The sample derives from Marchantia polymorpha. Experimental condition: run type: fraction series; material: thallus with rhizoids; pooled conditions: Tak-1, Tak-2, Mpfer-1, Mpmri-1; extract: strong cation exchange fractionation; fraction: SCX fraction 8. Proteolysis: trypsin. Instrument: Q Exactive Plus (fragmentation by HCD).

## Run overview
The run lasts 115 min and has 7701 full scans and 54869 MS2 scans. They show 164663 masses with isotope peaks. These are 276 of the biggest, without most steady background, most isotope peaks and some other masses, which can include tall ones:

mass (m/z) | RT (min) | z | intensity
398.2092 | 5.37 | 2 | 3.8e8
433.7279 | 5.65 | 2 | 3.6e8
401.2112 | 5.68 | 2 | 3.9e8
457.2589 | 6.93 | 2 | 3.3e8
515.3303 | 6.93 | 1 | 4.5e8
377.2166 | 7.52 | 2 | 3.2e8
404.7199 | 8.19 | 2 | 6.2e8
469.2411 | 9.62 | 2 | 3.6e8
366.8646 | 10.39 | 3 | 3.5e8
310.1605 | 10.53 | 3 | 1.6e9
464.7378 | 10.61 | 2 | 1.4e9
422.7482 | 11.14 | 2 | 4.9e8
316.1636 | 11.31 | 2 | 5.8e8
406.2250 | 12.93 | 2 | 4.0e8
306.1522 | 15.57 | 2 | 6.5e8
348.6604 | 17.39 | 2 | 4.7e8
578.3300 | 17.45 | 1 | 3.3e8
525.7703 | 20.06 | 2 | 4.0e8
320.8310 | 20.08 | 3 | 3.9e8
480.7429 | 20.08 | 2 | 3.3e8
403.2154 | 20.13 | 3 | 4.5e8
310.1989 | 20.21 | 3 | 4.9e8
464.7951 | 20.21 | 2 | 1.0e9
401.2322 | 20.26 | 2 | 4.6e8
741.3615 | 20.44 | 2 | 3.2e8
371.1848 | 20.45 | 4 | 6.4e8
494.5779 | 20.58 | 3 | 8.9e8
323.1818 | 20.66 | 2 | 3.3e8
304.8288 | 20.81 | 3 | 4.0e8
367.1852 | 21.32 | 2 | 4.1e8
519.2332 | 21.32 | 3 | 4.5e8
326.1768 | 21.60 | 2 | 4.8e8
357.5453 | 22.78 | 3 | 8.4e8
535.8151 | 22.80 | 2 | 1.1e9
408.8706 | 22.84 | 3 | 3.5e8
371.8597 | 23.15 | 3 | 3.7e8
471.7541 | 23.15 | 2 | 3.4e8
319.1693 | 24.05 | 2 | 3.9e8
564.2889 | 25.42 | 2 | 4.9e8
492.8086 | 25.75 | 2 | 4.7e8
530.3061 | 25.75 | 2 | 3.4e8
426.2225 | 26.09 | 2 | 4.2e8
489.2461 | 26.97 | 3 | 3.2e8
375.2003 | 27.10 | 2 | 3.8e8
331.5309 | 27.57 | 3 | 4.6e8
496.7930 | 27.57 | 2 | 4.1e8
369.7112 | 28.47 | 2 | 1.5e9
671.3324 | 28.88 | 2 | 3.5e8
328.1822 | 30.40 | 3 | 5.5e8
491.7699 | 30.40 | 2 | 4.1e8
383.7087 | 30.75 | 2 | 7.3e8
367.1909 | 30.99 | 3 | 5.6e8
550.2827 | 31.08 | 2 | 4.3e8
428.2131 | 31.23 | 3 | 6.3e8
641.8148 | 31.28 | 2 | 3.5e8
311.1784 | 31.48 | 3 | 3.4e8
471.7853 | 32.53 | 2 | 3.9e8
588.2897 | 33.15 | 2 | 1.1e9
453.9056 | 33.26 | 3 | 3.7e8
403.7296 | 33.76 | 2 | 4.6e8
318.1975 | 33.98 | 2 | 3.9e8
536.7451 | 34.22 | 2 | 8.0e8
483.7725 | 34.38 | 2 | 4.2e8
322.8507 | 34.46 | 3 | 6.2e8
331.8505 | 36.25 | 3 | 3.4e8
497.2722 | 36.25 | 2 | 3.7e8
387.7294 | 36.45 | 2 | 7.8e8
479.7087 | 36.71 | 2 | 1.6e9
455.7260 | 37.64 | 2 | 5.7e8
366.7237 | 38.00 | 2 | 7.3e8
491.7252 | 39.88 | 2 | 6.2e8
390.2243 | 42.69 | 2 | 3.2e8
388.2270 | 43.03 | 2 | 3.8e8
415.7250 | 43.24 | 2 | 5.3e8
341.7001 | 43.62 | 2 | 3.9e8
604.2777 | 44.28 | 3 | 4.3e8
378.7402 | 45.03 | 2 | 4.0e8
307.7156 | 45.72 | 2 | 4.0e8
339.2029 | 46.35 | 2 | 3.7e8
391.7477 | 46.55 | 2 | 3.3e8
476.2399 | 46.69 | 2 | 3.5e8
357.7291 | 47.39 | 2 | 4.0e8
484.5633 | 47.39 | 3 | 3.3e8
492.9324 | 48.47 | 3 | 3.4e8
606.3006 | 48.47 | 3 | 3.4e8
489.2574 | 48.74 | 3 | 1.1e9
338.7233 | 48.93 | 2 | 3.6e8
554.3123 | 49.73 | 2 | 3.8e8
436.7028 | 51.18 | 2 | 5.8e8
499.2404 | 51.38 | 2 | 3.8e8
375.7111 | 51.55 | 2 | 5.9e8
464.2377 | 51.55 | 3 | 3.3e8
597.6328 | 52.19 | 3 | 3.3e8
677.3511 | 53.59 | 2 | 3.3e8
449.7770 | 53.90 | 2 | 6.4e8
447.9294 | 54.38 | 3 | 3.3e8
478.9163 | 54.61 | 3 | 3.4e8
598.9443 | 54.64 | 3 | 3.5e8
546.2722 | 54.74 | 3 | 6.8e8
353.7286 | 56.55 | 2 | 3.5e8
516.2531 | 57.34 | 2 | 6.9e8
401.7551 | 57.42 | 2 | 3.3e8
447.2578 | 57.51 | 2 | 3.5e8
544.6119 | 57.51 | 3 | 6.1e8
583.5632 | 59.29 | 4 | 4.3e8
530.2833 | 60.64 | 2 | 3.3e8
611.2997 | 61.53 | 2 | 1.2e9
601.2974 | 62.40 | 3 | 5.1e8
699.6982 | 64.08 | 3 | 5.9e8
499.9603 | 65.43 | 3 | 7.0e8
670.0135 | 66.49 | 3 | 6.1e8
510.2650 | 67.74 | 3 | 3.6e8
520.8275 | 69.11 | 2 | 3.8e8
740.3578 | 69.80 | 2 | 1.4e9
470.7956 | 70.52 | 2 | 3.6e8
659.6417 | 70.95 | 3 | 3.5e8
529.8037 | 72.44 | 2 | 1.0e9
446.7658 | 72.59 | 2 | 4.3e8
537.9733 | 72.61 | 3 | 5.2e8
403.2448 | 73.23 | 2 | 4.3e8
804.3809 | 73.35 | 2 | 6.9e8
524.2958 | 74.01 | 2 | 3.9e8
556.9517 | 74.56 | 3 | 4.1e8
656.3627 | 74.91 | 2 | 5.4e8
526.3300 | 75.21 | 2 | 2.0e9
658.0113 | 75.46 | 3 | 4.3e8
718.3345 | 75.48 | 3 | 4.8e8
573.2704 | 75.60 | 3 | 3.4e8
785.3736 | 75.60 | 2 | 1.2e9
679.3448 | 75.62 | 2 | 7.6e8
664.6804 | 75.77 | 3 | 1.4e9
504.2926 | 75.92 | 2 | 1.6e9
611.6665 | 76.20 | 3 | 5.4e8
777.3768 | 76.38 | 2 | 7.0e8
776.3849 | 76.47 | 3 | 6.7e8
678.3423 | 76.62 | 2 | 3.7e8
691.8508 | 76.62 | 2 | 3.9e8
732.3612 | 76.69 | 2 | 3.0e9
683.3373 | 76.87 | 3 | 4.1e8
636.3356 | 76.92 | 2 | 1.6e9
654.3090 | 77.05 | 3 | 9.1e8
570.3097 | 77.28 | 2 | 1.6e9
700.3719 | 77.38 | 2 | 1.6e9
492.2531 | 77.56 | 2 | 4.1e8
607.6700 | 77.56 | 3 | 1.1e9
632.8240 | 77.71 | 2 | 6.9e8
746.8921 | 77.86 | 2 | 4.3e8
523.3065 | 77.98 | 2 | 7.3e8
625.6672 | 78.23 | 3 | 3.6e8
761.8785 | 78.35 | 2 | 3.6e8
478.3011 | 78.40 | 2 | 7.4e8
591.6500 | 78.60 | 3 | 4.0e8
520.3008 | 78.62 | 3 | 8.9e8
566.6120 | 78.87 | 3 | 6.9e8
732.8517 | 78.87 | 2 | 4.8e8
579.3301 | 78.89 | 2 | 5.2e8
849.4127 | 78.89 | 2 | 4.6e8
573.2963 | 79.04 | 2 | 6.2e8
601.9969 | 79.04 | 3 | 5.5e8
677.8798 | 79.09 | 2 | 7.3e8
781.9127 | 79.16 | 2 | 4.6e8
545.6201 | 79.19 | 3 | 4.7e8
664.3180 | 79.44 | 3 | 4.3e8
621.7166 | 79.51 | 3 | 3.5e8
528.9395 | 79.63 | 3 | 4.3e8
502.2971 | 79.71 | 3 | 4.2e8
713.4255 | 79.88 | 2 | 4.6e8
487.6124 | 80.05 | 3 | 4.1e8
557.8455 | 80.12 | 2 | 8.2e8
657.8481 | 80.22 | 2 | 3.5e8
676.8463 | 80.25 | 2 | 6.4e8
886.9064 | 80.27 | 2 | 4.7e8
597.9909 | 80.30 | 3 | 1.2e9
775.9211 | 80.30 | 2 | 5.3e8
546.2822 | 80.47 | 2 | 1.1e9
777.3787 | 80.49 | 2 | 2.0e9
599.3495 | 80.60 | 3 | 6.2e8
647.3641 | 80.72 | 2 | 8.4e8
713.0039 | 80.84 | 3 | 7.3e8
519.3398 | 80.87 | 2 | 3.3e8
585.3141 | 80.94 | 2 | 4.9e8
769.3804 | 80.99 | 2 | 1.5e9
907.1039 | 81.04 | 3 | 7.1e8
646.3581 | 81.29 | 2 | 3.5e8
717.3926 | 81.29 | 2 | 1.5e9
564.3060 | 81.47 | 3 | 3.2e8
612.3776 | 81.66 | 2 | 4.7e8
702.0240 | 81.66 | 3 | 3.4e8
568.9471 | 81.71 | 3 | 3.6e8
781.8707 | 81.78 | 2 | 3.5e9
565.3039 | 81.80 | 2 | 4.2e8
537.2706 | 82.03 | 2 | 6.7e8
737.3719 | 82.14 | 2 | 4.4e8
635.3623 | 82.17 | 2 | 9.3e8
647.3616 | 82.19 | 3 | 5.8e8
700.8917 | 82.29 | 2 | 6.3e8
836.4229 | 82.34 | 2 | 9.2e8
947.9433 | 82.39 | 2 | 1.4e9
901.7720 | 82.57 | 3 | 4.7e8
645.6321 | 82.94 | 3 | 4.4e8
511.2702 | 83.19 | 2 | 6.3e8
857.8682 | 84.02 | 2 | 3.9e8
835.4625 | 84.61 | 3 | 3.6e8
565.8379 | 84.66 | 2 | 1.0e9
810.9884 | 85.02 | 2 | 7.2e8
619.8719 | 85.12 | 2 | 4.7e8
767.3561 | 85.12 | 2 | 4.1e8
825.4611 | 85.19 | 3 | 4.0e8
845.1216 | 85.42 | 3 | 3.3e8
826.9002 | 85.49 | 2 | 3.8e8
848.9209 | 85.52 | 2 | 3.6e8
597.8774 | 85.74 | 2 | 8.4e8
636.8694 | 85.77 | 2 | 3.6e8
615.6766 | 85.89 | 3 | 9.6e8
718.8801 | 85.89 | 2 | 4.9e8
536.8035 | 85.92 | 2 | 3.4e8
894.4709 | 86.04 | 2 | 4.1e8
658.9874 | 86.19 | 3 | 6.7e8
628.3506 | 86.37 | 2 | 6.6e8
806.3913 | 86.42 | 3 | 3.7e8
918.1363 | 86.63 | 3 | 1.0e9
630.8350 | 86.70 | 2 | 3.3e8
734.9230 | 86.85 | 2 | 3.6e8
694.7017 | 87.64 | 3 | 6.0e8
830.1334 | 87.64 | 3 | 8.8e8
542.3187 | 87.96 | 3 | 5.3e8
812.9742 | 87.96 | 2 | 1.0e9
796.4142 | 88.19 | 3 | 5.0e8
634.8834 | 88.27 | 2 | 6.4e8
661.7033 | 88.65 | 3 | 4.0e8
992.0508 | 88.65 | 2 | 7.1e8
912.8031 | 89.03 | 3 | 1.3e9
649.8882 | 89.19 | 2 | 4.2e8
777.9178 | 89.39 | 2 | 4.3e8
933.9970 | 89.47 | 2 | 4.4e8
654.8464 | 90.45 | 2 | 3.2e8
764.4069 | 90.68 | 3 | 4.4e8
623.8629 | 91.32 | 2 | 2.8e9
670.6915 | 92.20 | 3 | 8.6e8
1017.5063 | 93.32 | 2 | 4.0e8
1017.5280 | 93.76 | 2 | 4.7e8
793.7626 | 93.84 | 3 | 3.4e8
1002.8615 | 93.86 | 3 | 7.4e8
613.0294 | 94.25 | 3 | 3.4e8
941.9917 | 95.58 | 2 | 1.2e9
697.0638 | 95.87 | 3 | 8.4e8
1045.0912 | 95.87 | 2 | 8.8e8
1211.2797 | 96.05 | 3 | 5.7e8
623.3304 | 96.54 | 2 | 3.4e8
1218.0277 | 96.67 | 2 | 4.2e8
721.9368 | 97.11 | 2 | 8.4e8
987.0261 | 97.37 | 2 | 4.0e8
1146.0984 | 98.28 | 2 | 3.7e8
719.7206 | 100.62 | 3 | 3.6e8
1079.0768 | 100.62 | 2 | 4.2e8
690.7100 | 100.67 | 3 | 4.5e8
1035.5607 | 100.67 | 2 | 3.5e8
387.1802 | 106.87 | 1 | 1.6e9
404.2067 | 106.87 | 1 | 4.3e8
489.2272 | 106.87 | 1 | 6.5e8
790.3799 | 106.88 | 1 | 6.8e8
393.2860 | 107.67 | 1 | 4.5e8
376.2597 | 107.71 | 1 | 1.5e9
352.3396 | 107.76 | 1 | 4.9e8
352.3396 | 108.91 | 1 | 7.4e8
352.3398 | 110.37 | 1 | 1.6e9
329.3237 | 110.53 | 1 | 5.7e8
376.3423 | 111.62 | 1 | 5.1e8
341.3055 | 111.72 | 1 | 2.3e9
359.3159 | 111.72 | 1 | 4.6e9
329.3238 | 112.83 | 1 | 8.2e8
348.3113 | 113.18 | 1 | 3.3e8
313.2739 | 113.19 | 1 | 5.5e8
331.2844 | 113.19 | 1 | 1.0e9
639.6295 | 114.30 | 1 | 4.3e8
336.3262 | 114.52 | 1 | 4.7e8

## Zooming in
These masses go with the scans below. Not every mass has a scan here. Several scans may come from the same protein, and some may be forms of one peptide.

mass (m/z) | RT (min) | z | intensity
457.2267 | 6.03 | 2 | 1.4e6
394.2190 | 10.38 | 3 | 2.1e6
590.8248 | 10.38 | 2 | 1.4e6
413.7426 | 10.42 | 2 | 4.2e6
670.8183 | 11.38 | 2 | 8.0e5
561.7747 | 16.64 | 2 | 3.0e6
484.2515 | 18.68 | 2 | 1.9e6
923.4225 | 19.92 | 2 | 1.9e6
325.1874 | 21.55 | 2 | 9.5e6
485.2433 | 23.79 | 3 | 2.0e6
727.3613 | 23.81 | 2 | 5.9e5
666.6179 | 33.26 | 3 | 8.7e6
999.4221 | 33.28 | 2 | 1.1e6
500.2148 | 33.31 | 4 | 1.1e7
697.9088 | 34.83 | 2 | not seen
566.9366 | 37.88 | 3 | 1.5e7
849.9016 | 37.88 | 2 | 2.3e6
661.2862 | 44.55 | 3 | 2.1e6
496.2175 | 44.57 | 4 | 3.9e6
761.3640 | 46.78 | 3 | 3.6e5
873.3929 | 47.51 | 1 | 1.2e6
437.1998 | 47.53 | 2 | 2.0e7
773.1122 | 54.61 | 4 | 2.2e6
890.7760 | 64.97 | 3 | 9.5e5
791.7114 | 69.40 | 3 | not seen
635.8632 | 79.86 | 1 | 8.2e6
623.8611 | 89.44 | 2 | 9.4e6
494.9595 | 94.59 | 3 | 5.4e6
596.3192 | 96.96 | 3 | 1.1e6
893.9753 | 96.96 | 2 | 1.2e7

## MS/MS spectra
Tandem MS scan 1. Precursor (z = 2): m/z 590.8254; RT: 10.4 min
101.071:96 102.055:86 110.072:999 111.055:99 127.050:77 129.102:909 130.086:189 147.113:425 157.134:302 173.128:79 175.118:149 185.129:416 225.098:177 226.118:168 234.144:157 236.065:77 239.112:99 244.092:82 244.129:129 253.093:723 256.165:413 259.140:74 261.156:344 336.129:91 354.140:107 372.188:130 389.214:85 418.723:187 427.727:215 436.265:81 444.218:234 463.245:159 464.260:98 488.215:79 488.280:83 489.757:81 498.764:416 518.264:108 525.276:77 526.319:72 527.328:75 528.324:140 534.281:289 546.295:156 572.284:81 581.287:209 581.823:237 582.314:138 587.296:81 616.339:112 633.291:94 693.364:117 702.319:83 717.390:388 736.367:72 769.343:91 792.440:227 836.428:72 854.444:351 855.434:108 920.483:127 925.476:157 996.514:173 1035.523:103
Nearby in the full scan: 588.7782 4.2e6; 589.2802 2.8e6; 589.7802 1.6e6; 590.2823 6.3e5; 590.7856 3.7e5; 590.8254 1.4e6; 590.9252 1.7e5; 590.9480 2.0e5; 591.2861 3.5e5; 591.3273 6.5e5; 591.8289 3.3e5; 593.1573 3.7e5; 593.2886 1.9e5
Peak identities:
* 101.071 = imm Q
* 110.072 = imm H
* 129.102 = y1-18
* 130.086 = y1-17
* 147.113 = y1
* 157.134 = a2
* 185.129 = b2
* 239.112 = internal HT
* 244.129 = y2-17
* 256.165 = b3
* 261.156 = y2
* 372.188 = y3-17
* 389.214 = y3
* 418.723 = y7-18^2
* 427.727 = y7^2
* 436.265 = a5
* 463.245 = y8^2
* 464.260 = b5
* 488.280 = y4
* 489.757 = y9-18^2
* 498.764 = y9^2
* 525.276 = y10-18^2
* 534.281 = y10^2
* 581.823 = precursor-18^2
* 582.314 = precursor-17^2
* 616.339 = y5
* 693.364 = b7
* 717.390 = y6
* 792.440 = b8
* 836.428 = y7-18
* 854.444 = y7
* 920.483 = b9
* 925.476 = y8
* 996.514 = y9
Interpretation: LAAAHTQVQNK
Confidence in the match: 0.99
Protein: Uncharacterized protein (AXG93_2528s1720, A0A176WR87)

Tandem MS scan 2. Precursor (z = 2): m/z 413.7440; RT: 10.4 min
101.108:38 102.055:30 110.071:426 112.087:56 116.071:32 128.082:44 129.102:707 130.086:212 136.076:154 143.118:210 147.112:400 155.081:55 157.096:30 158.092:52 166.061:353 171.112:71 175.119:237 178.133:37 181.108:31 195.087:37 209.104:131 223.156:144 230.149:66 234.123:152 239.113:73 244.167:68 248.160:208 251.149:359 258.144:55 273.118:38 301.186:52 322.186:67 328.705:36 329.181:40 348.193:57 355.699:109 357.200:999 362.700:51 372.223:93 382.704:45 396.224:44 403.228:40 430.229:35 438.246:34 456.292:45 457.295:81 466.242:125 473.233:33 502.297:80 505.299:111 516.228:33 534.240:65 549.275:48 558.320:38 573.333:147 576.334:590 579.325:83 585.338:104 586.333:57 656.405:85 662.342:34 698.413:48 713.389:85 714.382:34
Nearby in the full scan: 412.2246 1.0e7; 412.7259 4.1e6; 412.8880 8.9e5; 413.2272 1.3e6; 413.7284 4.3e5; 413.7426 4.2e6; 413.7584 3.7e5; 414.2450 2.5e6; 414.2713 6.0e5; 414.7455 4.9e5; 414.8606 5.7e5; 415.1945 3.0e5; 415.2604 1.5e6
Peak identities:
* 101.108 = imm K
* 110.071 = imm H
* 129.102 = y1-18
* 130.086 = y1-17
* 143.118 = internal GI-28
* 147.112 = y1
* 171.112 = internal GI
* 181.108 = internal HA-28
* 209.104 = internal HA
* 223.156 = a2
* 230.149 = y2-18
* 248.160 = y2
* 251.149 = b2
* 258.144 = internal SGI
* 322.186 = b3
* 329.181 = internal ASGI
* 348.193 = y7-18^2
* 357.200 = y7^2
* 438.246 = a5
* 466.242 = b5
* 505.299 = y5
* 558.320 = y6-18
* 576.334 = y6
* 579.325 = b6
* 713.389 = y7
Interpretation: IHASGITK
Confidence in the match: 0.99
Protein: AAA+ ATPase domain-containing protein (AXG93_2550s1050, A0A176VLC5)

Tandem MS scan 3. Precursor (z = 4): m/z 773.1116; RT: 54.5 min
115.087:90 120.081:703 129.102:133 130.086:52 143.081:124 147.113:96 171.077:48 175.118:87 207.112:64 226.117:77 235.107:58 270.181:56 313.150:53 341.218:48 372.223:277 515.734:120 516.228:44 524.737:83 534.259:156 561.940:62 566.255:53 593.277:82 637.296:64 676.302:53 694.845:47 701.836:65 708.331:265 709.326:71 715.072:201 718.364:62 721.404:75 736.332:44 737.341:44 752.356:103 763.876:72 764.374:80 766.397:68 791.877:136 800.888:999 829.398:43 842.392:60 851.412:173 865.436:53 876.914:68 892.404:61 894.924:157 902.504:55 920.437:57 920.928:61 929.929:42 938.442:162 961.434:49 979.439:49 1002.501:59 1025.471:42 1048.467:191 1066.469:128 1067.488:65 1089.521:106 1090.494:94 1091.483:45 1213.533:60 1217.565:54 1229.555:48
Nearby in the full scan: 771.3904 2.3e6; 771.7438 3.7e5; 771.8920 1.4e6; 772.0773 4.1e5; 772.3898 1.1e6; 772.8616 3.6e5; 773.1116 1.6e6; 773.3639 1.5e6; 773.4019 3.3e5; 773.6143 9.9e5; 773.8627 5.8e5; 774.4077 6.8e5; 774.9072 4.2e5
Peak identities:
* 115.087 = a2
* 120.081 = imm F
* 129.102 = y1-18
* 130.086 = y1-17
* 143.081 = b2
* 147.113 = y1
* 207.112 = internal SF-28
* 226.117 = internal PQ
* 235.107 = internal SF
* 313.150 = internal PTN
* 372.223 = y3
* 524.737 = b11-18^2
* 534.259 = y15^3
* 637.296 = b6
* 701.836 = y13^2
* 708.331 = b7
* 718.364 = y7
* 737.341 = y28^4
* 752.356 = y14^2
* 791.877 = y15-18^2
* 800.888 = y15^2
* 842.392 = y16-18^2
* 851.412 = y16^2
* 865.436 = y8
* 892.404 = b9
* 894.924 = y17^2
* 929.929 = y18-17^2
* 938.442 = y18^2
* 961.434 = b10-18
* 979.439 = b10
* 1002.501 = y9
* 1048.467 = b11-18
* 1066.469 = b11
* 1089.521 = y10
* 1090.494 = y21-17^2
* 1213.533 = b12
* 1217.565 = y24-18^2
Interpretation: AAEEVHAPSSSFSSTPTNAQSHFTSGTPQK selected as M+1
Confidence in the match: 0.99
Protein: Uncharacterized protein (AXG93_2528s1720, A0A176WR87)

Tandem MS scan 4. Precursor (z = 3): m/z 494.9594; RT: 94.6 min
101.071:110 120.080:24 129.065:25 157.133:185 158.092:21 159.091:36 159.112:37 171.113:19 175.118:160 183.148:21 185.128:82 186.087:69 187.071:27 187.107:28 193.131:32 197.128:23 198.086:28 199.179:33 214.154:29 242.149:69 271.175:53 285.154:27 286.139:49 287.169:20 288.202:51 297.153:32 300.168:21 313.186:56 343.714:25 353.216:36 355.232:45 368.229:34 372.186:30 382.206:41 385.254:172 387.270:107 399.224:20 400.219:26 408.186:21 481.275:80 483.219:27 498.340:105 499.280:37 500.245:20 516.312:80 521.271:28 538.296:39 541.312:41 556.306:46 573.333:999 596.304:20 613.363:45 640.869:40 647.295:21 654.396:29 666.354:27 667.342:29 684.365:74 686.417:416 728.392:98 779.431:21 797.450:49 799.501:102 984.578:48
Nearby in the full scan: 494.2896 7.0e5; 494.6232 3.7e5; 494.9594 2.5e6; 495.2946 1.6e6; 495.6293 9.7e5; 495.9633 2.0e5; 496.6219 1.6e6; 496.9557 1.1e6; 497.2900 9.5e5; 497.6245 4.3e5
Peak identities:
* 101.071 = imm Q
* 157.133 = a2
* 158.092 = y1-17
* 159.112 = internal SV-28
* 171.113 = internal IG
* 175.118 = y1
* 185.128 = b2
* 186.087 = internal GQ
* 187.071 = internal GE
* 187.107 = internal SV
* 214.154 = internal LQ-28
* 242.149 = internal LQ
* 271.175 = y2-17
* 285.154 = internal VGQ
* 286.139 = internal GEV
* 287.169 = y5^2
* 288.202 = y2
* 313.186 = b3
* 343.714 = y6^2
* 355.232 = internal QII
* 372.186 = internal QSVG
* 382.206 = b4-18
* 387.270 = y3
* 399.224 = internal IGEV
* 400.219 = b4
* 481.275 = b5-18
* 516.312 = y4
* 538.296 = b6-18
* 556.306 = b6
* 573.333 = y5
* 640.869 = y12-18^2
* 666.354 = b7-18
* 667.342 = b7-17
* 684.365 = b7
* 686.417 = y6
* 779.431 = b8-18
* 797.450 = b8
* 799.501 = y7
* 984.578 = y9
Interpretation: ALQSVGQIIGEVLR
Confidence in the match: 0.99
Protein: AAA+ ATPase domain-containing protein (AXG93_2550s1050, A0A176VLC5)

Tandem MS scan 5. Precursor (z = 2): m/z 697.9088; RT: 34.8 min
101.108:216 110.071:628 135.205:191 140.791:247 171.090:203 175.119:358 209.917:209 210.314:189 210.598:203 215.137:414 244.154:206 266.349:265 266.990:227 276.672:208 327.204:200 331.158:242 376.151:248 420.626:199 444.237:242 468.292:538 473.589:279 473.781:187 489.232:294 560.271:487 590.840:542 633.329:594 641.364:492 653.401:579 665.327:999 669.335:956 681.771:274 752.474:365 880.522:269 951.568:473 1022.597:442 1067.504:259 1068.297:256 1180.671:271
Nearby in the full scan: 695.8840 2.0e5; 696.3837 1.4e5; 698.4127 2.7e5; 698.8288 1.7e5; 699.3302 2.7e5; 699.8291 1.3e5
Peak identities:
* 101.108 = imm K
* 175.119 = y1
* 215.137 = b2
* 331.158 = internal TSAA
* 444.237 = b5
* 468.292 = y4
* 590.840 = y12^2
* 641.364 = y13^2
* 653.401 = y6
* 752.474 = y7
* 880.522 = y8
* 951.568 = y9
* 1022.597 = y10
* 1180.671 = y12
Interpretation: LTSAAAQVGKPVPR
Confidence in the match: 0.99
Protein: Uncharacterized protein (AXG93_2528s1720, A0A176WR87)

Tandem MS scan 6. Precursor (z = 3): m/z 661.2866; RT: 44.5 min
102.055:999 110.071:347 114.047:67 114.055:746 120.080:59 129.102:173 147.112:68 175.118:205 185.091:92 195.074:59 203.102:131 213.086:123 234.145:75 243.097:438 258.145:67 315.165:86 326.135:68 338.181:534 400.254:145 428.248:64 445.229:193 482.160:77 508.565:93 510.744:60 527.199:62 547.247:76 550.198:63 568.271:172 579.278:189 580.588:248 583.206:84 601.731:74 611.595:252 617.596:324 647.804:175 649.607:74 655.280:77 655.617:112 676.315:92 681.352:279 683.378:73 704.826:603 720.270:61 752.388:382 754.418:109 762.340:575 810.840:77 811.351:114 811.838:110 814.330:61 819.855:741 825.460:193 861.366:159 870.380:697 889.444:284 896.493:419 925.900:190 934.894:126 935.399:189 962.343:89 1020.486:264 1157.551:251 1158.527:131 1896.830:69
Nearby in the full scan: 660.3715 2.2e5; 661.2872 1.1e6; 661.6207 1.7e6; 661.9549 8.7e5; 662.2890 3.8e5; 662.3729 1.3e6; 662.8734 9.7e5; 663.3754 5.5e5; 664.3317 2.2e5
Peak identities:
* 102.055 = imm E
* 110.071 = imm H
* 114.055 = b1
* 175.118 = y1
* 243.097 = b2
* 326.135 = b3-18
* 338.181 = y2
* 445.229 = y7^2
* 510.744 = y8^2
* 568.271 = y4
* 579.278 = y9^2
* 580.588 = y15^3
* 647.804 = y10^2
* 655.280 = precursor-18^3
* 655.617 = precursor-17^3
* 676.315 = y11^2
* 681.352 = y5
* 704.826 = y12^2
* 752.388 = y6
* 762.340 = y13^2
* 810.840 = y14-18^2
* 811.351 = y14-17^2
* 819.855 = y14^2
* 861.366 = y15-18^2
* 870.380 = y15^2
* 889.444 = y7
* 925.900 = y16-18^2
* 934.894 = y16^2
* 935.399 = y16^2 isotope
* 962.343 = b9
* 1020.486 = y8
* 1157.551 = y9
Interpretation: (ac)-AETDDGGHHMHALTEYR
Confidence in the match: 0.99
Protein: AAA+ ATPase domain-containing protein (AXG93_2550s1050, A0A176VLC5)

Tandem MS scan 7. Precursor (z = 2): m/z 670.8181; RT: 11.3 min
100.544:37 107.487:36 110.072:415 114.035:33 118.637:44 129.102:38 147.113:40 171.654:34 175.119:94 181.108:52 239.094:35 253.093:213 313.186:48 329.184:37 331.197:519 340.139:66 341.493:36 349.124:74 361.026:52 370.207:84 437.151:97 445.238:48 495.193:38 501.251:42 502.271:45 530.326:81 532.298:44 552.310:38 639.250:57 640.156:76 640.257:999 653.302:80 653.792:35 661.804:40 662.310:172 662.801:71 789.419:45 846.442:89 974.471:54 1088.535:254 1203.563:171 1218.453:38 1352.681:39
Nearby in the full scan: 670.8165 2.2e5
Peak identities:
* 110.072 = imm H
* 175.119 = y1
* 253.093 = b2
* 313.186 = internal LQA
* 329.184 = internal SLQ
* 349.124 = b3-18
* 370.207 = internal LQAG
* 495.193 = b4
* 502.271 = y5
* 639.250 = b6
* 661.804 = precursor-18^2
* 662.310 = precursor-17^2
* 789.419 = y8
* 846.442 = y9
* 1088.535 = y11
* 1203.563 = y12
Interpretation: HDNQGSSLQAGAR
Confidence in the match: 0.99
Protein: Uncharacterized protein (AXG93_2528s1720, A0A176WR87)

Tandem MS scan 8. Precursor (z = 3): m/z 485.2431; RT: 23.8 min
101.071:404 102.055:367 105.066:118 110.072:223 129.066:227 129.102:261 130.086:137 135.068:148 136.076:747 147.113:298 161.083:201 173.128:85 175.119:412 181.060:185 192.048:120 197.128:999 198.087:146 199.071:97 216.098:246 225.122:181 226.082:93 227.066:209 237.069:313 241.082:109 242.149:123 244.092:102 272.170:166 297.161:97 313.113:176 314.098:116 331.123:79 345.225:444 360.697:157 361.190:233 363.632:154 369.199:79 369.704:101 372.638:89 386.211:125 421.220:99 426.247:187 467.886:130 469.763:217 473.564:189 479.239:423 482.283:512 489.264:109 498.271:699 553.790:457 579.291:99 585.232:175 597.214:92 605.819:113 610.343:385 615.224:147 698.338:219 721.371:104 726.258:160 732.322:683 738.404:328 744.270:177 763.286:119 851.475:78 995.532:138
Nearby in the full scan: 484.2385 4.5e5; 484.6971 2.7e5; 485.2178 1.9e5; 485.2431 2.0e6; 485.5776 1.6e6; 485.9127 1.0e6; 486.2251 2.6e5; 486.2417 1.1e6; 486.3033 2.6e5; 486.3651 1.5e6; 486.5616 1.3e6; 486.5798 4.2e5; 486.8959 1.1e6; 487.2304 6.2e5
Peak identities:
* 101.071 = a1
* 110.072 = imm H
* 175.119 = y1
* 216.098 = a2
* 226.082 = b2-18
* 227.066 = b2-17
* 242.149 = internal LQ
* 244.092 = b2
* 297.161 = y5-17^2
* 313.113 = b3-18
* 314.098 = b3-17
* 331.123 = b3
* 345.225 = y3
* 361.190 = y6-17^2
* 369.704 = y6^2
* 426.247 = y7^2
* 469.763 = y8^2
* 479.239 = precursor-18^3
* 482.283 = y4
* 489.264 = y9-18^2
* 498.271 = y9^2
* 553.790 = y10-17^2
* 585.232 = b6-18
* 605.819 = y11^2
* 610.343 = y5
* 721.371 = y6-17
* 738.404 = y6
* 851.475 = y7
* 995.532 = y9
Interpretation: QDSQGSLQQHGIR
Confidence in the match: 0.99
Protein: Uncharacterized protein (AXG93_2528s1720, A0A176WR87)

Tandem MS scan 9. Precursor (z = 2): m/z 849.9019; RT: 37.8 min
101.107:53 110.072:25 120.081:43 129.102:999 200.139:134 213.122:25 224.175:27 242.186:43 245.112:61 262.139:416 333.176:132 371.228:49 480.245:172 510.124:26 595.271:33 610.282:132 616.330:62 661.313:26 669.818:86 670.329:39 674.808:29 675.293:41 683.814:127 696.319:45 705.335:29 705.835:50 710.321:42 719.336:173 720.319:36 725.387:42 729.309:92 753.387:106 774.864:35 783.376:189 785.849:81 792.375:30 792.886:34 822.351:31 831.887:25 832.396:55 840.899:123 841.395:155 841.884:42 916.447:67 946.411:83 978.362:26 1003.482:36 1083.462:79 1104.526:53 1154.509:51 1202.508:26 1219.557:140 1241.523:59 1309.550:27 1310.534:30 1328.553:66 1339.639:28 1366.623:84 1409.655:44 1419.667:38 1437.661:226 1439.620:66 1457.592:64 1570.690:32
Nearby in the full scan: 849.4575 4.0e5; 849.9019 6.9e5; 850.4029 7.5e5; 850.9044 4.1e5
Peak identities:
* 101.107 = a1
* 110.072 = imm H
* 120.081 = imm F
* 200.139 = internal AK
* 224.175 = b2-18
* 242.186 = b2
* 245.112 = y2-17
* 262.139 = y2
* 333.176 = y3
* 371.228 = b3
* 480.245 = y4
* 595.271 = y5
* 610.282 = b11^2
* 616.330 = b6
* 674.808 = b12-18^2
* 683.814 = b12^2
* 696.319 = y6
* 710.321 = b13-18^2
* 719.336 = b13^2
* 725.387 = a7
* 729.309 = y13^2
* 753.387 = b7
* 774.864 = b14-17^2
* 783.376 = b14^2
* 785.849 = y14^2
* 840.899 = precursor-18^2
* 841.395 = precursor-17^2
* 916.447 = b8
* 946.411 = y8
* 1003.482 = b9
* 1083.462 = y9
* 1104.526 = b10
* 1154.509 = y10
* 1219.557 = b11
* 1366.623 = b12
* 1437.661 = b13
* 1570.690 = y14
Interpretation: KLESSAHYSTDFAKD
Confidence in the match: 0.99
Protein: AAA+ ATPase domain-containing protein (AXG93_2550s1050, A0A176VLC5)

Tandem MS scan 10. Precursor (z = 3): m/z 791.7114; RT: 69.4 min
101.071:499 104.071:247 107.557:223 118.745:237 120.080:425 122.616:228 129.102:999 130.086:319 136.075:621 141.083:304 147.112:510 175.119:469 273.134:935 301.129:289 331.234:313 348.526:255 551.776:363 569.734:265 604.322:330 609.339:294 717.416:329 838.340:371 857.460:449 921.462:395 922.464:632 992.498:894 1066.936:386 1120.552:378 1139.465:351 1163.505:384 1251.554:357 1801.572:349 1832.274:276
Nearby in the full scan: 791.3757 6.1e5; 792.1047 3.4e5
Peak identities:
* 101.071 = imm Q
* 129.102 = y1-18
* 130.086 = y1-17
* 147.112 = y1
* 273.134 = a2
* 301.129 = b2
* 331.234 = y3
* 551.776 = y11-18^2
* 569.734 = b11^2
* 604.322 = y6
* 717.416 = y7
* 921.462 = y9
* 922.464 = y9 isotope
* 992.498 = y10
* 1120.552 = y11
* 1251.554 = b12
Interpretation: NWSGHAGQQDGLQAGM(ox)LSADALK selected as M+2
Confidence in the match: 0.90
Protein: Uncharacterized protein (AXG93_2528s1720, A0A176WR87)

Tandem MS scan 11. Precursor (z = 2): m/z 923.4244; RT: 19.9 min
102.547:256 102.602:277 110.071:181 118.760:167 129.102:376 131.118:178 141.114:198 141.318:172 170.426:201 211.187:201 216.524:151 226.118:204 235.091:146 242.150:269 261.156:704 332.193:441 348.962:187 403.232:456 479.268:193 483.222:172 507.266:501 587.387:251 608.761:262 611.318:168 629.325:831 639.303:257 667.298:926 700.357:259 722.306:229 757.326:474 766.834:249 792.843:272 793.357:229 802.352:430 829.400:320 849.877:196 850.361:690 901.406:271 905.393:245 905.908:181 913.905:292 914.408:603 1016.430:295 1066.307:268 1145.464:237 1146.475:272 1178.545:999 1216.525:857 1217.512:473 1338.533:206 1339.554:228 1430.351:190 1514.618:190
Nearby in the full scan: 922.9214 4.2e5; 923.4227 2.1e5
Peak identities: no assignments
Interpretation: unassigned

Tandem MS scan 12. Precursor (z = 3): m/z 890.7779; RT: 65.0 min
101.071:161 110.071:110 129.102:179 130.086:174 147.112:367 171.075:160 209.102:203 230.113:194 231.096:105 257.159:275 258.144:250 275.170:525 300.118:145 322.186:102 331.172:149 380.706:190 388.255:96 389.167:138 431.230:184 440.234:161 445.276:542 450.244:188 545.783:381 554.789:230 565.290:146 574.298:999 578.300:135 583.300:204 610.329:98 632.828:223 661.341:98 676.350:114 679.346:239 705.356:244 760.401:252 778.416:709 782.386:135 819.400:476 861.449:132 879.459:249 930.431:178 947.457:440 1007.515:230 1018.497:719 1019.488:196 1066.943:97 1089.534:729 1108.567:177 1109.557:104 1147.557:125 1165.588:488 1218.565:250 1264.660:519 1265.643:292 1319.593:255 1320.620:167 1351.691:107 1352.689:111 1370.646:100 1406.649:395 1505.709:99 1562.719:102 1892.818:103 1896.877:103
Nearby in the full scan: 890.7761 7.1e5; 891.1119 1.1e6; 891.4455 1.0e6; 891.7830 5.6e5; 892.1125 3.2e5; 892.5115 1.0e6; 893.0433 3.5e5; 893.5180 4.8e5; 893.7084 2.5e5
Peak identities:
* 101.071 = imm Q
* 110.071 = imm H
* 129.102 = y1-18
* 130.086 = y1-17
* 147.112 = y1
* 209.102 = b2
* 230.113 = internal QT
* 231.096 = internal TE
* 257.159 = y2-18
* 258.144 = y2-17
* 275.170 = y2
* 322.186 = b3
* 331.172 = b6-18^2
* 380.706 = b7-18^2
* 388.255 = y3
* 389.167 = internal STEA
* 431.230 = b8-18^2
* 440.234 = b8^2
* 445.276 = y4
* 450.244 = b4
* 545.783 = b10-18^2
* 554.789 = b10^2
* 574.298 = b11-18^2
* 578.300 = b5
* 583.300 = b11^2
* 632.828 = b12^2
* 661.341 = b6-18
* 676.350 = b13^2
* 679.346 = b6
* 705.356 = y6
* 760.401 = b7-18
* 778.416 = b7
* 782.386 = b15-18^2
* 819.400 = y7
* 861.449 = b8-18
* 879.459 = b8
* 930.431 = y8-17
* 947.457 = y8
* 1007.515 = b9
* 1018.497 = y9
* 1089.534 = y10
* 1108.567 = b10
* 1165.588 = b11
* 1218.565 = y11
* 1264.660 = b12
* 1351.691 = b13
* 1352.689 = b13 isotope
* 1406.649 = y13
* 1505.709 = y14
* 1562.719 = y15
Interpretation: HALQQTVTQTGVSTEAAQNMEGIQK
Confidence in the match: 0.99
Protein: Uncharacterized protein (AXG93_2528s1720, A0A176WR87)

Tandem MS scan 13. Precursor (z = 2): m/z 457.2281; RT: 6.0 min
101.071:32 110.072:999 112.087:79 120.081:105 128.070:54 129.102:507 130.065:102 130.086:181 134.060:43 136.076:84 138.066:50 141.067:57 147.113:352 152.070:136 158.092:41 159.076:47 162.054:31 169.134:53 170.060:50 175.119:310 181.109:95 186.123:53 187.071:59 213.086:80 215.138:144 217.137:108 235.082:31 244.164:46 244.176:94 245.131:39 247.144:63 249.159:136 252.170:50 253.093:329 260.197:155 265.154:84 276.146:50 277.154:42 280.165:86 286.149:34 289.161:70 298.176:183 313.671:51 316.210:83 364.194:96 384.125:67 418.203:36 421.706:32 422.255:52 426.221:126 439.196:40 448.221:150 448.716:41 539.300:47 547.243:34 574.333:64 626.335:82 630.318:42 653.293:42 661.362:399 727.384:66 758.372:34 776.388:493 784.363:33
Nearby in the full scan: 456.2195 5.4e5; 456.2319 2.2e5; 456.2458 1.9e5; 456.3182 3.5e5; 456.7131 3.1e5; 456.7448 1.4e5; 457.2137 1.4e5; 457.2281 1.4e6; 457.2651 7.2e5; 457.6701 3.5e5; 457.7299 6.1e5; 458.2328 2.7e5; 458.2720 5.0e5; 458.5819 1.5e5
Peak identities:
* 101.071 = imm Q
* 110.072 = imm H
* 112.087 = imm R-17
* 158.092 = y1-17
* 175.119 = y1
* 235.082 = b2-18
* 253.093 = b2
* 286.149 = y2-17
* 448.221 = precursor-18^2
* 448.716 = precursor-17^2
* 574.333 = y5
* 661.362 = y6
* 758.372 = y7-18
* 776.388 = y7
Interpretation: HDSASLQR
Confidence in the match: 0.99
Protein: Protein kinase domain-containing protein (AXG93_2964s1080, A0A176VKJ6)

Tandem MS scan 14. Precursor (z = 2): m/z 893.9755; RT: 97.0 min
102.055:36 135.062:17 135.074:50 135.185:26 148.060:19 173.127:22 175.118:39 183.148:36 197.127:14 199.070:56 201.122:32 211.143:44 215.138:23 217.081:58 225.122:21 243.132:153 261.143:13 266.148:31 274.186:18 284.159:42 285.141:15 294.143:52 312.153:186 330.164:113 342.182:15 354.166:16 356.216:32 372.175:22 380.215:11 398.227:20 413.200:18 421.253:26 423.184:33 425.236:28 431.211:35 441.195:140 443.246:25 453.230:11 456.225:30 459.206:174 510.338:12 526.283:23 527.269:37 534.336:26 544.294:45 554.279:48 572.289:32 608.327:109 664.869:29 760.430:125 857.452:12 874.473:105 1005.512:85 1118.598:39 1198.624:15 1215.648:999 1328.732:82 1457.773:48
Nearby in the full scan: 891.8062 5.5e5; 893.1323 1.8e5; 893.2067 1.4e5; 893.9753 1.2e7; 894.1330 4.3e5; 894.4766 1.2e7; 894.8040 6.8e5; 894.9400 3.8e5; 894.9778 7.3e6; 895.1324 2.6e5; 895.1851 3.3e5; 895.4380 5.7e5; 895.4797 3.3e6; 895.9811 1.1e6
Peak identities:
* 102.055 = a1
* 173.127 = internal SI-28
* 175.118 = y1
* 183.148 = internal LP-28
* 199.070 = b2-18
* 201.122 = internal SI
* 211.143 = internal LP
* 215.138 = internal IE-28
* 217.081 = b2
* 225.122 = internal IE-18
* 243.132 = internal IE
* 274.186 = y2
* 312.153 = b3-18
* 330.164 = b3
* 342.182 = internal PLM
* 356.216 = internal IEL
* 421.253 = y3
* 431.211 = a4
* 441.195 = b4-18
* 443.246 = internal SIEL
* 456.225 = internal PLMN
* 459.206 = b4
* 534.336 = y4
* 544.294 = a5
* 554.279 = b5-18
* 572.289 = b5
* 608.327 = y10^2
* 664.869 = y11^2
* 760.430 = y6
* 857.452 = y7-17
* 874.473 = y7
* 1005.512 = y8
* 1118.598 = y9
* 1198.624 = y10-17
* 1215.648 = y10
* 1328.732 = y11
* 1457.773 = y12
Interpretation: ESIELPLMNPELFVR
Confidence in the match: 0.99
Protein: AAA+ ATPase domain-containing protein (AXG93_2550s1050, A0A176VLC5)

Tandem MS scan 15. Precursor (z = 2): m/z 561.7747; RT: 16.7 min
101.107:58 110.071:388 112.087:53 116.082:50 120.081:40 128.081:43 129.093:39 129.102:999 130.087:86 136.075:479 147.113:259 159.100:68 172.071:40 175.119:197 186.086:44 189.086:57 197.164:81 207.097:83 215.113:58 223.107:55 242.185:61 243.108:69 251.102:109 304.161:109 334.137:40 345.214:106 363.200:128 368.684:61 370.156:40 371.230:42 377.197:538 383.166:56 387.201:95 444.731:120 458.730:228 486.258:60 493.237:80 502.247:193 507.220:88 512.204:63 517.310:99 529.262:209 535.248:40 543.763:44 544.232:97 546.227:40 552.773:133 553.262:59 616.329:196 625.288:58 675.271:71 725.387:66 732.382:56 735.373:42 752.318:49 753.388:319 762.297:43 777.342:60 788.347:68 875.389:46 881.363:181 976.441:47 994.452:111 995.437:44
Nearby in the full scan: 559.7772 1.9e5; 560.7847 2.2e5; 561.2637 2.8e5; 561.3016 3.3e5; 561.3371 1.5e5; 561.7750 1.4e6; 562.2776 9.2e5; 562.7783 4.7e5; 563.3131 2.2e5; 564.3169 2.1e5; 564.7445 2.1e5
Against scan 9, the neutral mass is about 576.25 Da lighter. The peaks in common include scan 9's b2, b3, b6 and b7. Moved by the same mass: that scan's y8 to 370.156 (y3 here), y9 to 507.220 (y4 here), y14 to 994.452 (y9 here).
Peak identities:
* 101.107 = a1
* 110.071 = imm H
* 136.075 = imm Y
* 189.086 = y2-18
* 207.097 = y2
* 223.107 = internal YS-28
* 242.185 = b2
* 251.102 = internal YS
* 368.684 = b7-17^2
* 370.156 = y3
* 371.230 = b3
* 377.197 = b7^2
* 383.166 = internal SSAH
* 458.730 = b8^2
* 493.237 = b9-18^2
* 502.247 = b9^2
* 507.220 = y4
* 552.773 = precursor-18^2
* 553.262 = precursor-17^2
* 616.329 = b6
* 735.373 = b7-18
* 752.318 = y7
* 753.388 = b7
* 881.363 = y8
* 976.441 = y9-18
* 994.452 = y9
Interpretation: KLESSAHYST
Confidence in the match: 0.99
Protein: AAA+ ATPase domain-containing protein (AXG93_2550s1050, A0A176VLC5)

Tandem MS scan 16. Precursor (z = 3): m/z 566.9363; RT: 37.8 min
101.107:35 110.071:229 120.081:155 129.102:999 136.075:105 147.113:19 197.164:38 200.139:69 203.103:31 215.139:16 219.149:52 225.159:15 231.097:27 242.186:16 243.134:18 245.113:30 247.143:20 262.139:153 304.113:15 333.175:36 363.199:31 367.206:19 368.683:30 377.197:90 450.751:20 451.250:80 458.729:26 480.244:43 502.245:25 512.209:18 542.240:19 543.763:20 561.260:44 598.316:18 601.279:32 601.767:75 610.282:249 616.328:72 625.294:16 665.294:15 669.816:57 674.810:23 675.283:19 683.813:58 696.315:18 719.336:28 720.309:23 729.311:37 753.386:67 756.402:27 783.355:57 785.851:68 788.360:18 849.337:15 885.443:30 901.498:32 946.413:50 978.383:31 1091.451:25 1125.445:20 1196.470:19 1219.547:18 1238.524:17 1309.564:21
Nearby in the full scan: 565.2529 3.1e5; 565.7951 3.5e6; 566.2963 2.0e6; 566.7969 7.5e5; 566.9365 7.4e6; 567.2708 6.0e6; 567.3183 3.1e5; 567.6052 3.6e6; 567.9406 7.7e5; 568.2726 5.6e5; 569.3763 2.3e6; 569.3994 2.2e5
The same neutral mass as scan 9, in a different charge state and at about the same time. The peaks in common include that scan's b13^2, y2, y3, y4, y6, y8, y13^2 and y14^2.
Peak identities:
* 101.107 = a1
* 110.071 = imm H
* 120.081 = imm F
* 136.075 = imm Y
* 200.139 = internal AK
* 215.139 = internal LE-28
* 225.159 = b2-17
* 242.186 = b2
* 243.134 = internal LE
* 245.113 = y2-17
* 262.139 = y2
* 304.113 = internal ESS
* 333.175 = y3
* 368.683 = b7-17^2
* 377.197 = b7^2
* 458.729 = b8^2
* 480.244 = y4
* 502.245 = b9^2
* 542.240 = y9^2
* 543.763 = b10-18^2
* 561.260 = precursor-17^3
* 598.316 = b6-18
* 601.279 = b11-18^2
* 601.767 = b11-17^2
* 610.282 = b11^2
* 616.328 = b6
* 674.810 = b12-18^2
* 683.813 = b12^2
* 696.315 = y6
* 719.336 = b13^2
* 720.309 = y13-18^2
* 729.311 = y13^2
* 753.386 = b7
* 783.355 = y7
* 785.851 = y14^2
* 946.413 = y8
* 1219.547 = b11
Interpretation: KLESSAHYSTDFAKD
Confidence in the match: 0.99
Protein: AAA+ ATPase domain-containing protein (AXG93_2550s1050, A0A176VLC5)

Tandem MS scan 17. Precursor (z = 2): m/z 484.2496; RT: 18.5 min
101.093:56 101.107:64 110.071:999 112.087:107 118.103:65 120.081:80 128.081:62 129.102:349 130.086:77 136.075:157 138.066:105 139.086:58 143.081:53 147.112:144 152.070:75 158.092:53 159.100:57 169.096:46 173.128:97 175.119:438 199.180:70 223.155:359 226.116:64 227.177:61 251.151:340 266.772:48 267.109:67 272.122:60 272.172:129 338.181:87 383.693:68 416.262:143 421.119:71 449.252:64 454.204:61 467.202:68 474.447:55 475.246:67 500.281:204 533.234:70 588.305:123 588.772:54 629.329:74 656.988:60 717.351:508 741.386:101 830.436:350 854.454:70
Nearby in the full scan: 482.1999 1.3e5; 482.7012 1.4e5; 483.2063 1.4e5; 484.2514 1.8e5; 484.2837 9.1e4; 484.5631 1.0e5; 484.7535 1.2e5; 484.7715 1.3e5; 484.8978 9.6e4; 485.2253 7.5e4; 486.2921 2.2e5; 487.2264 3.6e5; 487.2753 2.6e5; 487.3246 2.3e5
Peak identities:
* 110.071 = imm H
* 112.087 = imm R-17
* 158.092 = y1-17
* 175.119 = y1
* 223.155 = a2
* 251.151 = b2
* 416.262 = y3
* 475.246 = precursor-18^2
* 588.305 = y5
* 717.351 = y6
* 830.436 = y7
Interpretation: HLEGDLQR
Confidence in the match: 0.80
Runners-up: anything else, 0.20
Protein: Uncharacterized protein (AXG93_2528s1720, A0A176WR87), if the peptide is right

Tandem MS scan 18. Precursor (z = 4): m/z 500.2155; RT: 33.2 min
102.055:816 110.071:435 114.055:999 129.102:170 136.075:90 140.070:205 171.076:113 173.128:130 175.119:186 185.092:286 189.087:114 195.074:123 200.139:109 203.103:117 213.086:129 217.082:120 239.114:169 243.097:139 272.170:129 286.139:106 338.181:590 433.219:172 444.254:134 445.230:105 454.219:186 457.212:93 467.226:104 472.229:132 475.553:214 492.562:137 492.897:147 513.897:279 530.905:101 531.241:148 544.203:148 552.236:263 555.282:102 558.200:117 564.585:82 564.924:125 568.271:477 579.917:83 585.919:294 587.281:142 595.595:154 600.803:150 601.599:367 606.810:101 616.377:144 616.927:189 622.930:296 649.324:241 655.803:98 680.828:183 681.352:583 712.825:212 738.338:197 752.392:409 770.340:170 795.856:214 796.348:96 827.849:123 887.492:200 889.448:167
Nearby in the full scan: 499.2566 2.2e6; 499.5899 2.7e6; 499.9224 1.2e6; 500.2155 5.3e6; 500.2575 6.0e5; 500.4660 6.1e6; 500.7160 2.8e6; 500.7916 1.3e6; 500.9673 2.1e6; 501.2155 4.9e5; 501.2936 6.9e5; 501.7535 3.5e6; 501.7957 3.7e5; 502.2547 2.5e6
Compared with scan 6, the neutral mass is about 15.99 Da heavier. Recurring here: scan 6's b2, y1, y2, y4, y5, y6, y7 and y7^2. Shifted by that mass, divided by the ion's charge: that scan's y9^2 to 587.281, y10^2 to 655.803, y12^2 to 712.825, y13^2 to 770.340, y14^2 to 827.849.
Peak identities:
* 102.055 = imm E
* 110.071 = imm H
* 114.055 = b1
* 136.075 = imm Y
* 175.119 = y1
* 189.087 = internal TD-28
* 217.082 = internal TD
* 243.097 = b2
* 338.181 = y2
* 445.230 = y7^2
* 467.226 = y3
* 475.553 = y12^3
* 513.897 = y13^3
* 552.236 = y14^3
* 568.271 = y4
* 585.919 = y15^3
* 587.281 = y9^2
* 655.803 = y10^2
* 680.828 = y12-64^2
* 681.352 = y5
* 712.825 = y12^2
* 738.338 = y13-64^2
* 752.392 = y6
* 770.340 = y13^2
* 795.856 = y14-64^2
* 827.849 = y14^2
* 889.448 = y7
Interpretation: (ac)-AETDDGGHHM(ox)HALTEYR
Confidence in the match: 0.99
Protein: AAA+ ATPase domain-containing protein (AXG93_2550s1050, A0A176VLC5)

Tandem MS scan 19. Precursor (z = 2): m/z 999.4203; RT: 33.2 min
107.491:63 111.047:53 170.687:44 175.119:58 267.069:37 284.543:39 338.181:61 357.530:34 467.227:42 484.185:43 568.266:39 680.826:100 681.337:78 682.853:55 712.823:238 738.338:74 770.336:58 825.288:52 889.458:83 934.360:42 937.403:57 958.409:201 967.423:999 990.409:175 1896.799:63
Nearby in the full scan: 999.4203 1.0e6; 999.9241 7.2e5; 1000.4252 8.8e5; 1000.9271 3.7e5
The same neutral mass as scan 18, at another charge and at about the same time. Shared peaks include scan 18's y1, y2, y3, y4, y7, y12^2 and y13^2.
Peak identities:
* 175.119 = y1
* 338.181 = y2
* 467.227 = y3
* 568.266 = y4
* 680.826 = y12-64^2
* 712.823 = y12^2
* 738.338 = y13-64^2
* 770.336 = y13^2
* 825.288 = b8
* 889.458 = y7
* 967.423 = precursor-64^2
* 990.409 = precursor-18^2
Interpretation: (ac)-AETDDGGHHM(ox)HALTEYR
Confidence in the match: 0.99
Protein: AAA+ ATPase domain-containing protein (AXG93_2550s1050, A0A176VLC5)

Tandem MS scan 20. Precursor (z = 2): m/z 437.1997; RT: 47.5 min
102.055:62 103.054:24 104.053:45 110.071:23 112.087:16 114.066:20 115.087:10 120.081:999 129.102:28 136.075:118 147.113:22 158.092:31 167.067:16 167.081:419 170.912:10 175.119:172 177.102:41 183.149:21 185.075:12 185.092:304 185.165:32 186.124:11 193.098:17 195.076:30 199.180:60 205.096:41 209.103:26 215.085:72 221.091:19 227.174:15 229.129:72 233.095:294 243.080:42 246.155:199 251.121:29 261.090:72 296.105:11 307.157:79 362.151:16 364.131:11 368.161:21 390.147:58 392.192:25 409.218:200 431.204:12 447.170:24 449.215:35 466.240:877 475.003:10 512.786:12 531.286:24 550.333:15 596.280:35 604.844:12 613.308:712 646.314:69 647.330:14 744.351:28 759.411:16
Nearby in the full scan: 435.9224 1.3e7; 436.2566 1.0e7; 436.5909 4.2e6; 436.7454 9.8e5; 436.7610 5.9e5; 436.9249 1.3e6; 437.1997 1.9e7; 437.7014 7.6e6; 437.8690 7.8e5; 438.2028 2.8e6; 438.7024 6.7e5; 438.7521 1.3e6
Peak identities:
* 102.055 = a1
* 104.053 = imm M
* 112.087 = imm R-17
* 120.081 = imm F
* 136.075 = imm Y
* 158.092 = y1-17
* 175.119 = y1
* 177.102 = internal FG-28
* 193.098 = internal GY-28
* 205.096 = internal FG
* 221.091 = internal GY
* 229.129 = y2-17
* 233.095 = a2
* 243.080 = b2-18
* 246.155 = y2
* 261.090 = b2
* 307.157 = y5^2
* 368.161 = internal FGY
* 390.147 = b3-18
* 392.192 = y3-17
* 409.218 = y3
* 447.170 = b4-18
* 449.215 = y4-17
* 466.240 = y4
* 596.280 = y5-17
* 613.308 = y5
* 744.351 = y6
Interpretation: EMFGYAR
Confidence in the match: 0.99
Protein: AAA+ ATPase domain-containing protein (AXG93_2550s1050, A0A176VLC5)

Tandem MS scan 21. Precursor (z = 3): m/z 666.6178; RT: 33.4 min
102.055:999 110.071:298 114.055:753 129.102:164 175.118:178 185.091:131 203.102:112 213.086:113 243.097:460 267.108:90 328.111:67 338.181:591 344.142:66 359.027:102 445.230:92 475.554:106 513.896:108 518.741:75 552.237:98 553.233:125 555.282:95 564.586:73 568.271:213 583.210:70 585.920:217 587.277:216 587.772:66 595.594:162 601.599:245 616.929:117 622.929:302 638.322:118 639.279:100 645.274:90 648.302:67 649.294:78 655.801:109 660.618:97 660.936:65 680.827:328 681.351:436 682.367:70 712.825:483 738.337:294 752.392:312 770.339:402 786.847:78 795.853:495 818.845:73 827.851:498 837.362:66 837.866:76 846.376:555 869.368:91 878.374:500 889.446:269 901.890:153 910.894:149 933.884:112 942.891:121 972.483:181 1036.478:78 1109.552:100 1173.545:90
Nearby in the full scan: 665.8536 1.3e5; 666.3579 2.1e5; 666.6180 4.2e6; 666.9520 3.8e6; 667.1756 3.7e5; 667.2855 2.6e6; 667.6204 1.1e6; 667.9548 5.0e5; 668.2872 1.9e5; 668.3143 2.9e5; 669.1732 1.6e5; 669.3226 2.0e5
Same neutral mass as scan 18, at another charge and at about the same time. Shared peaks include scan 18's y7^2, y9^2, y10^2, y12^2, y13^2, y14^2, y14^3 and y15^3.
Peak identities:
* 102.055 = imm E
* 110.071 = imm H
* 114.055 = b1
* 175.118 = y1
* 243.097 = b2
* 338.181 = y2
* 344.142 = b3
* 445.230 = y7^2
* 518.741 = y8^2
* 552.237 = y14^3
* 568.271 = y4
* 585.920 = y15^3
* 587.277 = y9^2
* 655.801 = y10^2
* 660.618 = precursor-18^3
* 660.936 = precursor-17^3
* 680.827 = y12-64^2
* 681.351 = y5
* 712.825 = y12^2
* 738.337 = y13-64^2
* 752.392 = y6
* 770.339 = y13^2
* 795.853 = y14-64^2
* 818.845 = y14-18^2
* 827.851 = y14^2
* 846.376 = y15-64^2
* 869.368 = y15-18^2
* 878.374 = y15^2
* 889.446 = y7
* 910.894 = y16-64^2
* 933.884 = y16-18^2
* 942.891 = y16^2
* 972.483 = y8-64
* 1036.478 = y8
* 1173.545 = y9
Interpretation: (ac)-AETDDGGHHM(ox)HALTEYR
Confidence in the match: 0.99
Protein: AAA+ ATPase domain-containing protein (AXG93_2550s1050, A0A176VLC5)

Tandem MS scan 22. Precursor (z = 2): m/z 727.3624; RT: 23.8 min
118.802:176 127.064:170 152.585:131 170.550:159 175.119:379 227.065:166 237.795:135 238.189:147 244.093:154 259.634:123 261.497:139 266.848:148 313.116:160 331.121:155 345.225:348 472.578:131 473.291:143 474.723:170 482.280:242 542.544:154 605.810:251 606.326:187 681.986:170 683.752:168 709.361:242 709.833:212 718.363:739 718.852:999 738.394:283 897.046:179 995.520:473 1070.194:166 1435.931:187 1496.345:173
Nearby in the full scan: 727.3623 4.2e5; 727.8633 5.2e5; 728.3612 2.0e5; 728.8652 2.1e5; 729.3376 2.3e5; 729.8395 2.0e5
Same neutral mass as scan 8, at another charge and at about the same time. Shared peaks include scan 8's b2, b3, y1, y3, y4, y6, y9 and y11^2.
Peak identities:
* 175.119 = y1
* 227.065 = b2-17
* 244.093 = b2
* 313.116 = b3-18
* 331.121 = b3
* 345.225 = y3
* 482.280 = y4
* 605.810 = y11^2
* 718.363 = precursor-18^2
* 718.852 = precursor-17^2
* 738.394 = y6
* 995.520 = y9
Interpretation: QDSQGSLQQHGIR
Confidence in the match: 0.99
Protein: Uncharacterized protein (AXG93_2528s1720, A0A176WR87)

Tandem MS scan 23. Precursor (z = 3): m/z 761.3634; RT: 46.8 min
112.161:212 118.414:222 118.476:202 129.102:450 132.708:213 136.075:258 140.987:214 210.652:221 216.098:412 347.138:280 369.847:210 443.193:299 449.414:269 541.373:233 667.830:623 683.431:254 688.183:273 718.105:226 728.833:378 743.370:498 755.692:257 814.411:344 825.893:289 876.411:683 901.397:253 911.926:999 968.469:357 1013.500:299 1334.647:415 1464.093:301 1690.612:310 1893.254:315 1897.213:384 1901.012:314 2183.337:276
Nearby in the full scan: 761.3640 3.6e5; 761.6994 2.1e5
Peak identities:
* 216.098 = b2
* 347.138 = b3
* 443.193 = b4-17
* 667.830 = y13^2
* 743.370 = y7
* 755.692 = precursor-17^3
* 814.411 = y8
* 825.893 = y16^2
* 876.411 = y17^2
* 911.926 = y18^2
* 968.469 = y19^2
* 1013.500 = y10
* 1334.647 = y13
Interpretation: QSMIATGMQPSHQAASQAANPR
Confidence in the match: 0.90
Protein: Uncharacterized protein (AXG93_2528s1720, A0A176WR87)

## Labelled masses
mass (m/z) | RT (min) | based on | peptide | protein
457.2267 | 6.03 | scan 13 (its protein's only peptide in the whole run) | HDSASLQR | Protein kinase domain-containing protein (A0A176VKJ6) (rests on one peptide)
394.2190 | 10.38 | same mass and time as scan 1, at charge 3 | LAAAHTQVQNK | Uncharacterized protein (A0A176WR87)
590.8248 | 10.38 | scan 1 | LAAAHTQVQNK | Uncharacterized protein (A0A176WR87)
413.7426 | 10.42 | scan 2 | IHASGITK | AAA+ ATPase domain-containing protein (A0A176VLC5)
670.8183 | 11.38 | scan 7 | HDNQGSSLQAGAR | Uncharacterized protein (A0A176WR87)
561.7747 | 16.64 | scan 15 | KLESSAHYST | AAA+ ATPase domain-containing protein (A0A176VLC5)
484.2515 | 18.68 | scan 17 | HLEGDLQR (uncertain) | Uncharacterized protein (A0A176WR87), if the peptide is right
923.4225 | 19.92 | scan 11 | no label | -
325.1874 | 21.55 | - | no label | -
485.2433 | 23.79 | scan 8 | QDSQGSLQQHGIR | Uncharacterized protein (A0A176WR87)
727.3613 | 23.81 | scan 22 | QDSQGSLQQHGIR | Uncharacterized protein (A0A176WR87)
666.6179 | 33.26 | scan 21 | (ac)-AETDDGGHHM(ox)HALTEYR | AAA+ ATPase domain-containing protein (A0A176VLC5)
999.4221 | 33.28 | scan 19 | (ac)-AETDDGGHHM(ox)HALTEYR | AAA+ ATPase domain-containing protein (A0A176VLC5)
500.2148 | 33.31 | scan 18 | (ac)-AETDDGGHHM(ox)HALTEYR | AAA+ ATPase domain-containing protein (A0A176VLC5)
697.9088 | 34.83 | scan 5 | LTSAAAQVGKPVPR | Uncharacterized protein (A0A176WR87)
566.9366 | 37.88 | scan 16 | KLESSAHYSTDFAKD | AAA+ ATPase domain-containing protein (A0A176VLC5)
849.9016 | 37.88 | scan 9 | KLESSAHYSTDFAKD | AAA+ ATPase domain-containing protein (A0A176VLC5)
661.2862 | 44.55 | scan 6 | (ac)-AETDDGGHHMHALTEYR | AAA+ ATPase domain-containing protein (A0A176VLC5)
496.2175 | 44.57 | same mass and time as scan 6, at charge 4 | (ac)-AETDDGGHHMHALTEYR | AAA+ ATPase domain-containing protein (A0A176VLC5)
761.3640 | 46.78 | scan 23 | QSMIATGMQPSHQAASQAANPR | Uncharacterized protein (A0A176WR87)
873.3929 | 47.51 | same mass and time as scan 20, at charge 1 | EMFGYAR | AAA+ ATPase domain-containing protein (A0A176VLC5)
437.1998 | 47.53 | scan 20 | EMFGYAR | AAA+ ATPase domain-containing protein (A0A176VLC5)
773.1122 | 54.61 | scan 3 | AAEEVHAPSSSFSSTPTNAQSHFTSGTPQK selected as M+1 | Uncharacterized protein (A0A176WR87)
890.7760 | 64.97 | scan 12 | HALQQTVTQTGVSTEAAQNMEGIQK | Uncharacterized protein (A0A176WR87)
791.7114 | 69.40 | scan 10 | NWSGHAGQQDGLQAGM(ox)LSADALK selected as M+2 | Uncharacterized protein (A0A176WR87)
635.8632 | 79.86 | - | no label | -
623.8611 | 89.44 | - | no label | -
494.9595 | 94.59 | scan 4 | ALQSVGQIIGEVLR | AAA+ ATPase domain-containing protein (A0A176VLC5)
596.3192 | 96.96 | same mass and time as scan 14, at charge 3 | ESIELPLMNPELFVR | AAA+ ATPase domain-containing protein (A0A176VLC5)
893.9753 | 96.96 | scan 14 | ESIELPLMNPELFVR | AAA+ ATPase domain-containing protein (A0A176VLC5)

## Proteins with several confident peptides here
- Scans 1, 3, 5, 7, 8, 10, 12, 22 and 23: 8 peptides of Uncharacterized protein (AXG93_2528s1720, A0A176WR87). These scans cover residues 589-602, 683-727, 769-793, 2010-2039, 2145-2155, 2480-2492 and 2571-2583 of its 3195 residues. Scan 17 may belong here too.
- Scans 2, 4, 6, 9, 14, 15, 16, 18, 19, 20 and 21: 7 peptides of AAA+ ATPase domain-containing protein (AXG93_2550s1050, A0A176VLC5). These scans cover residues 2-18, 103-116, 201-215, 271-277, 369-376 and 433-447 of its 447 residues.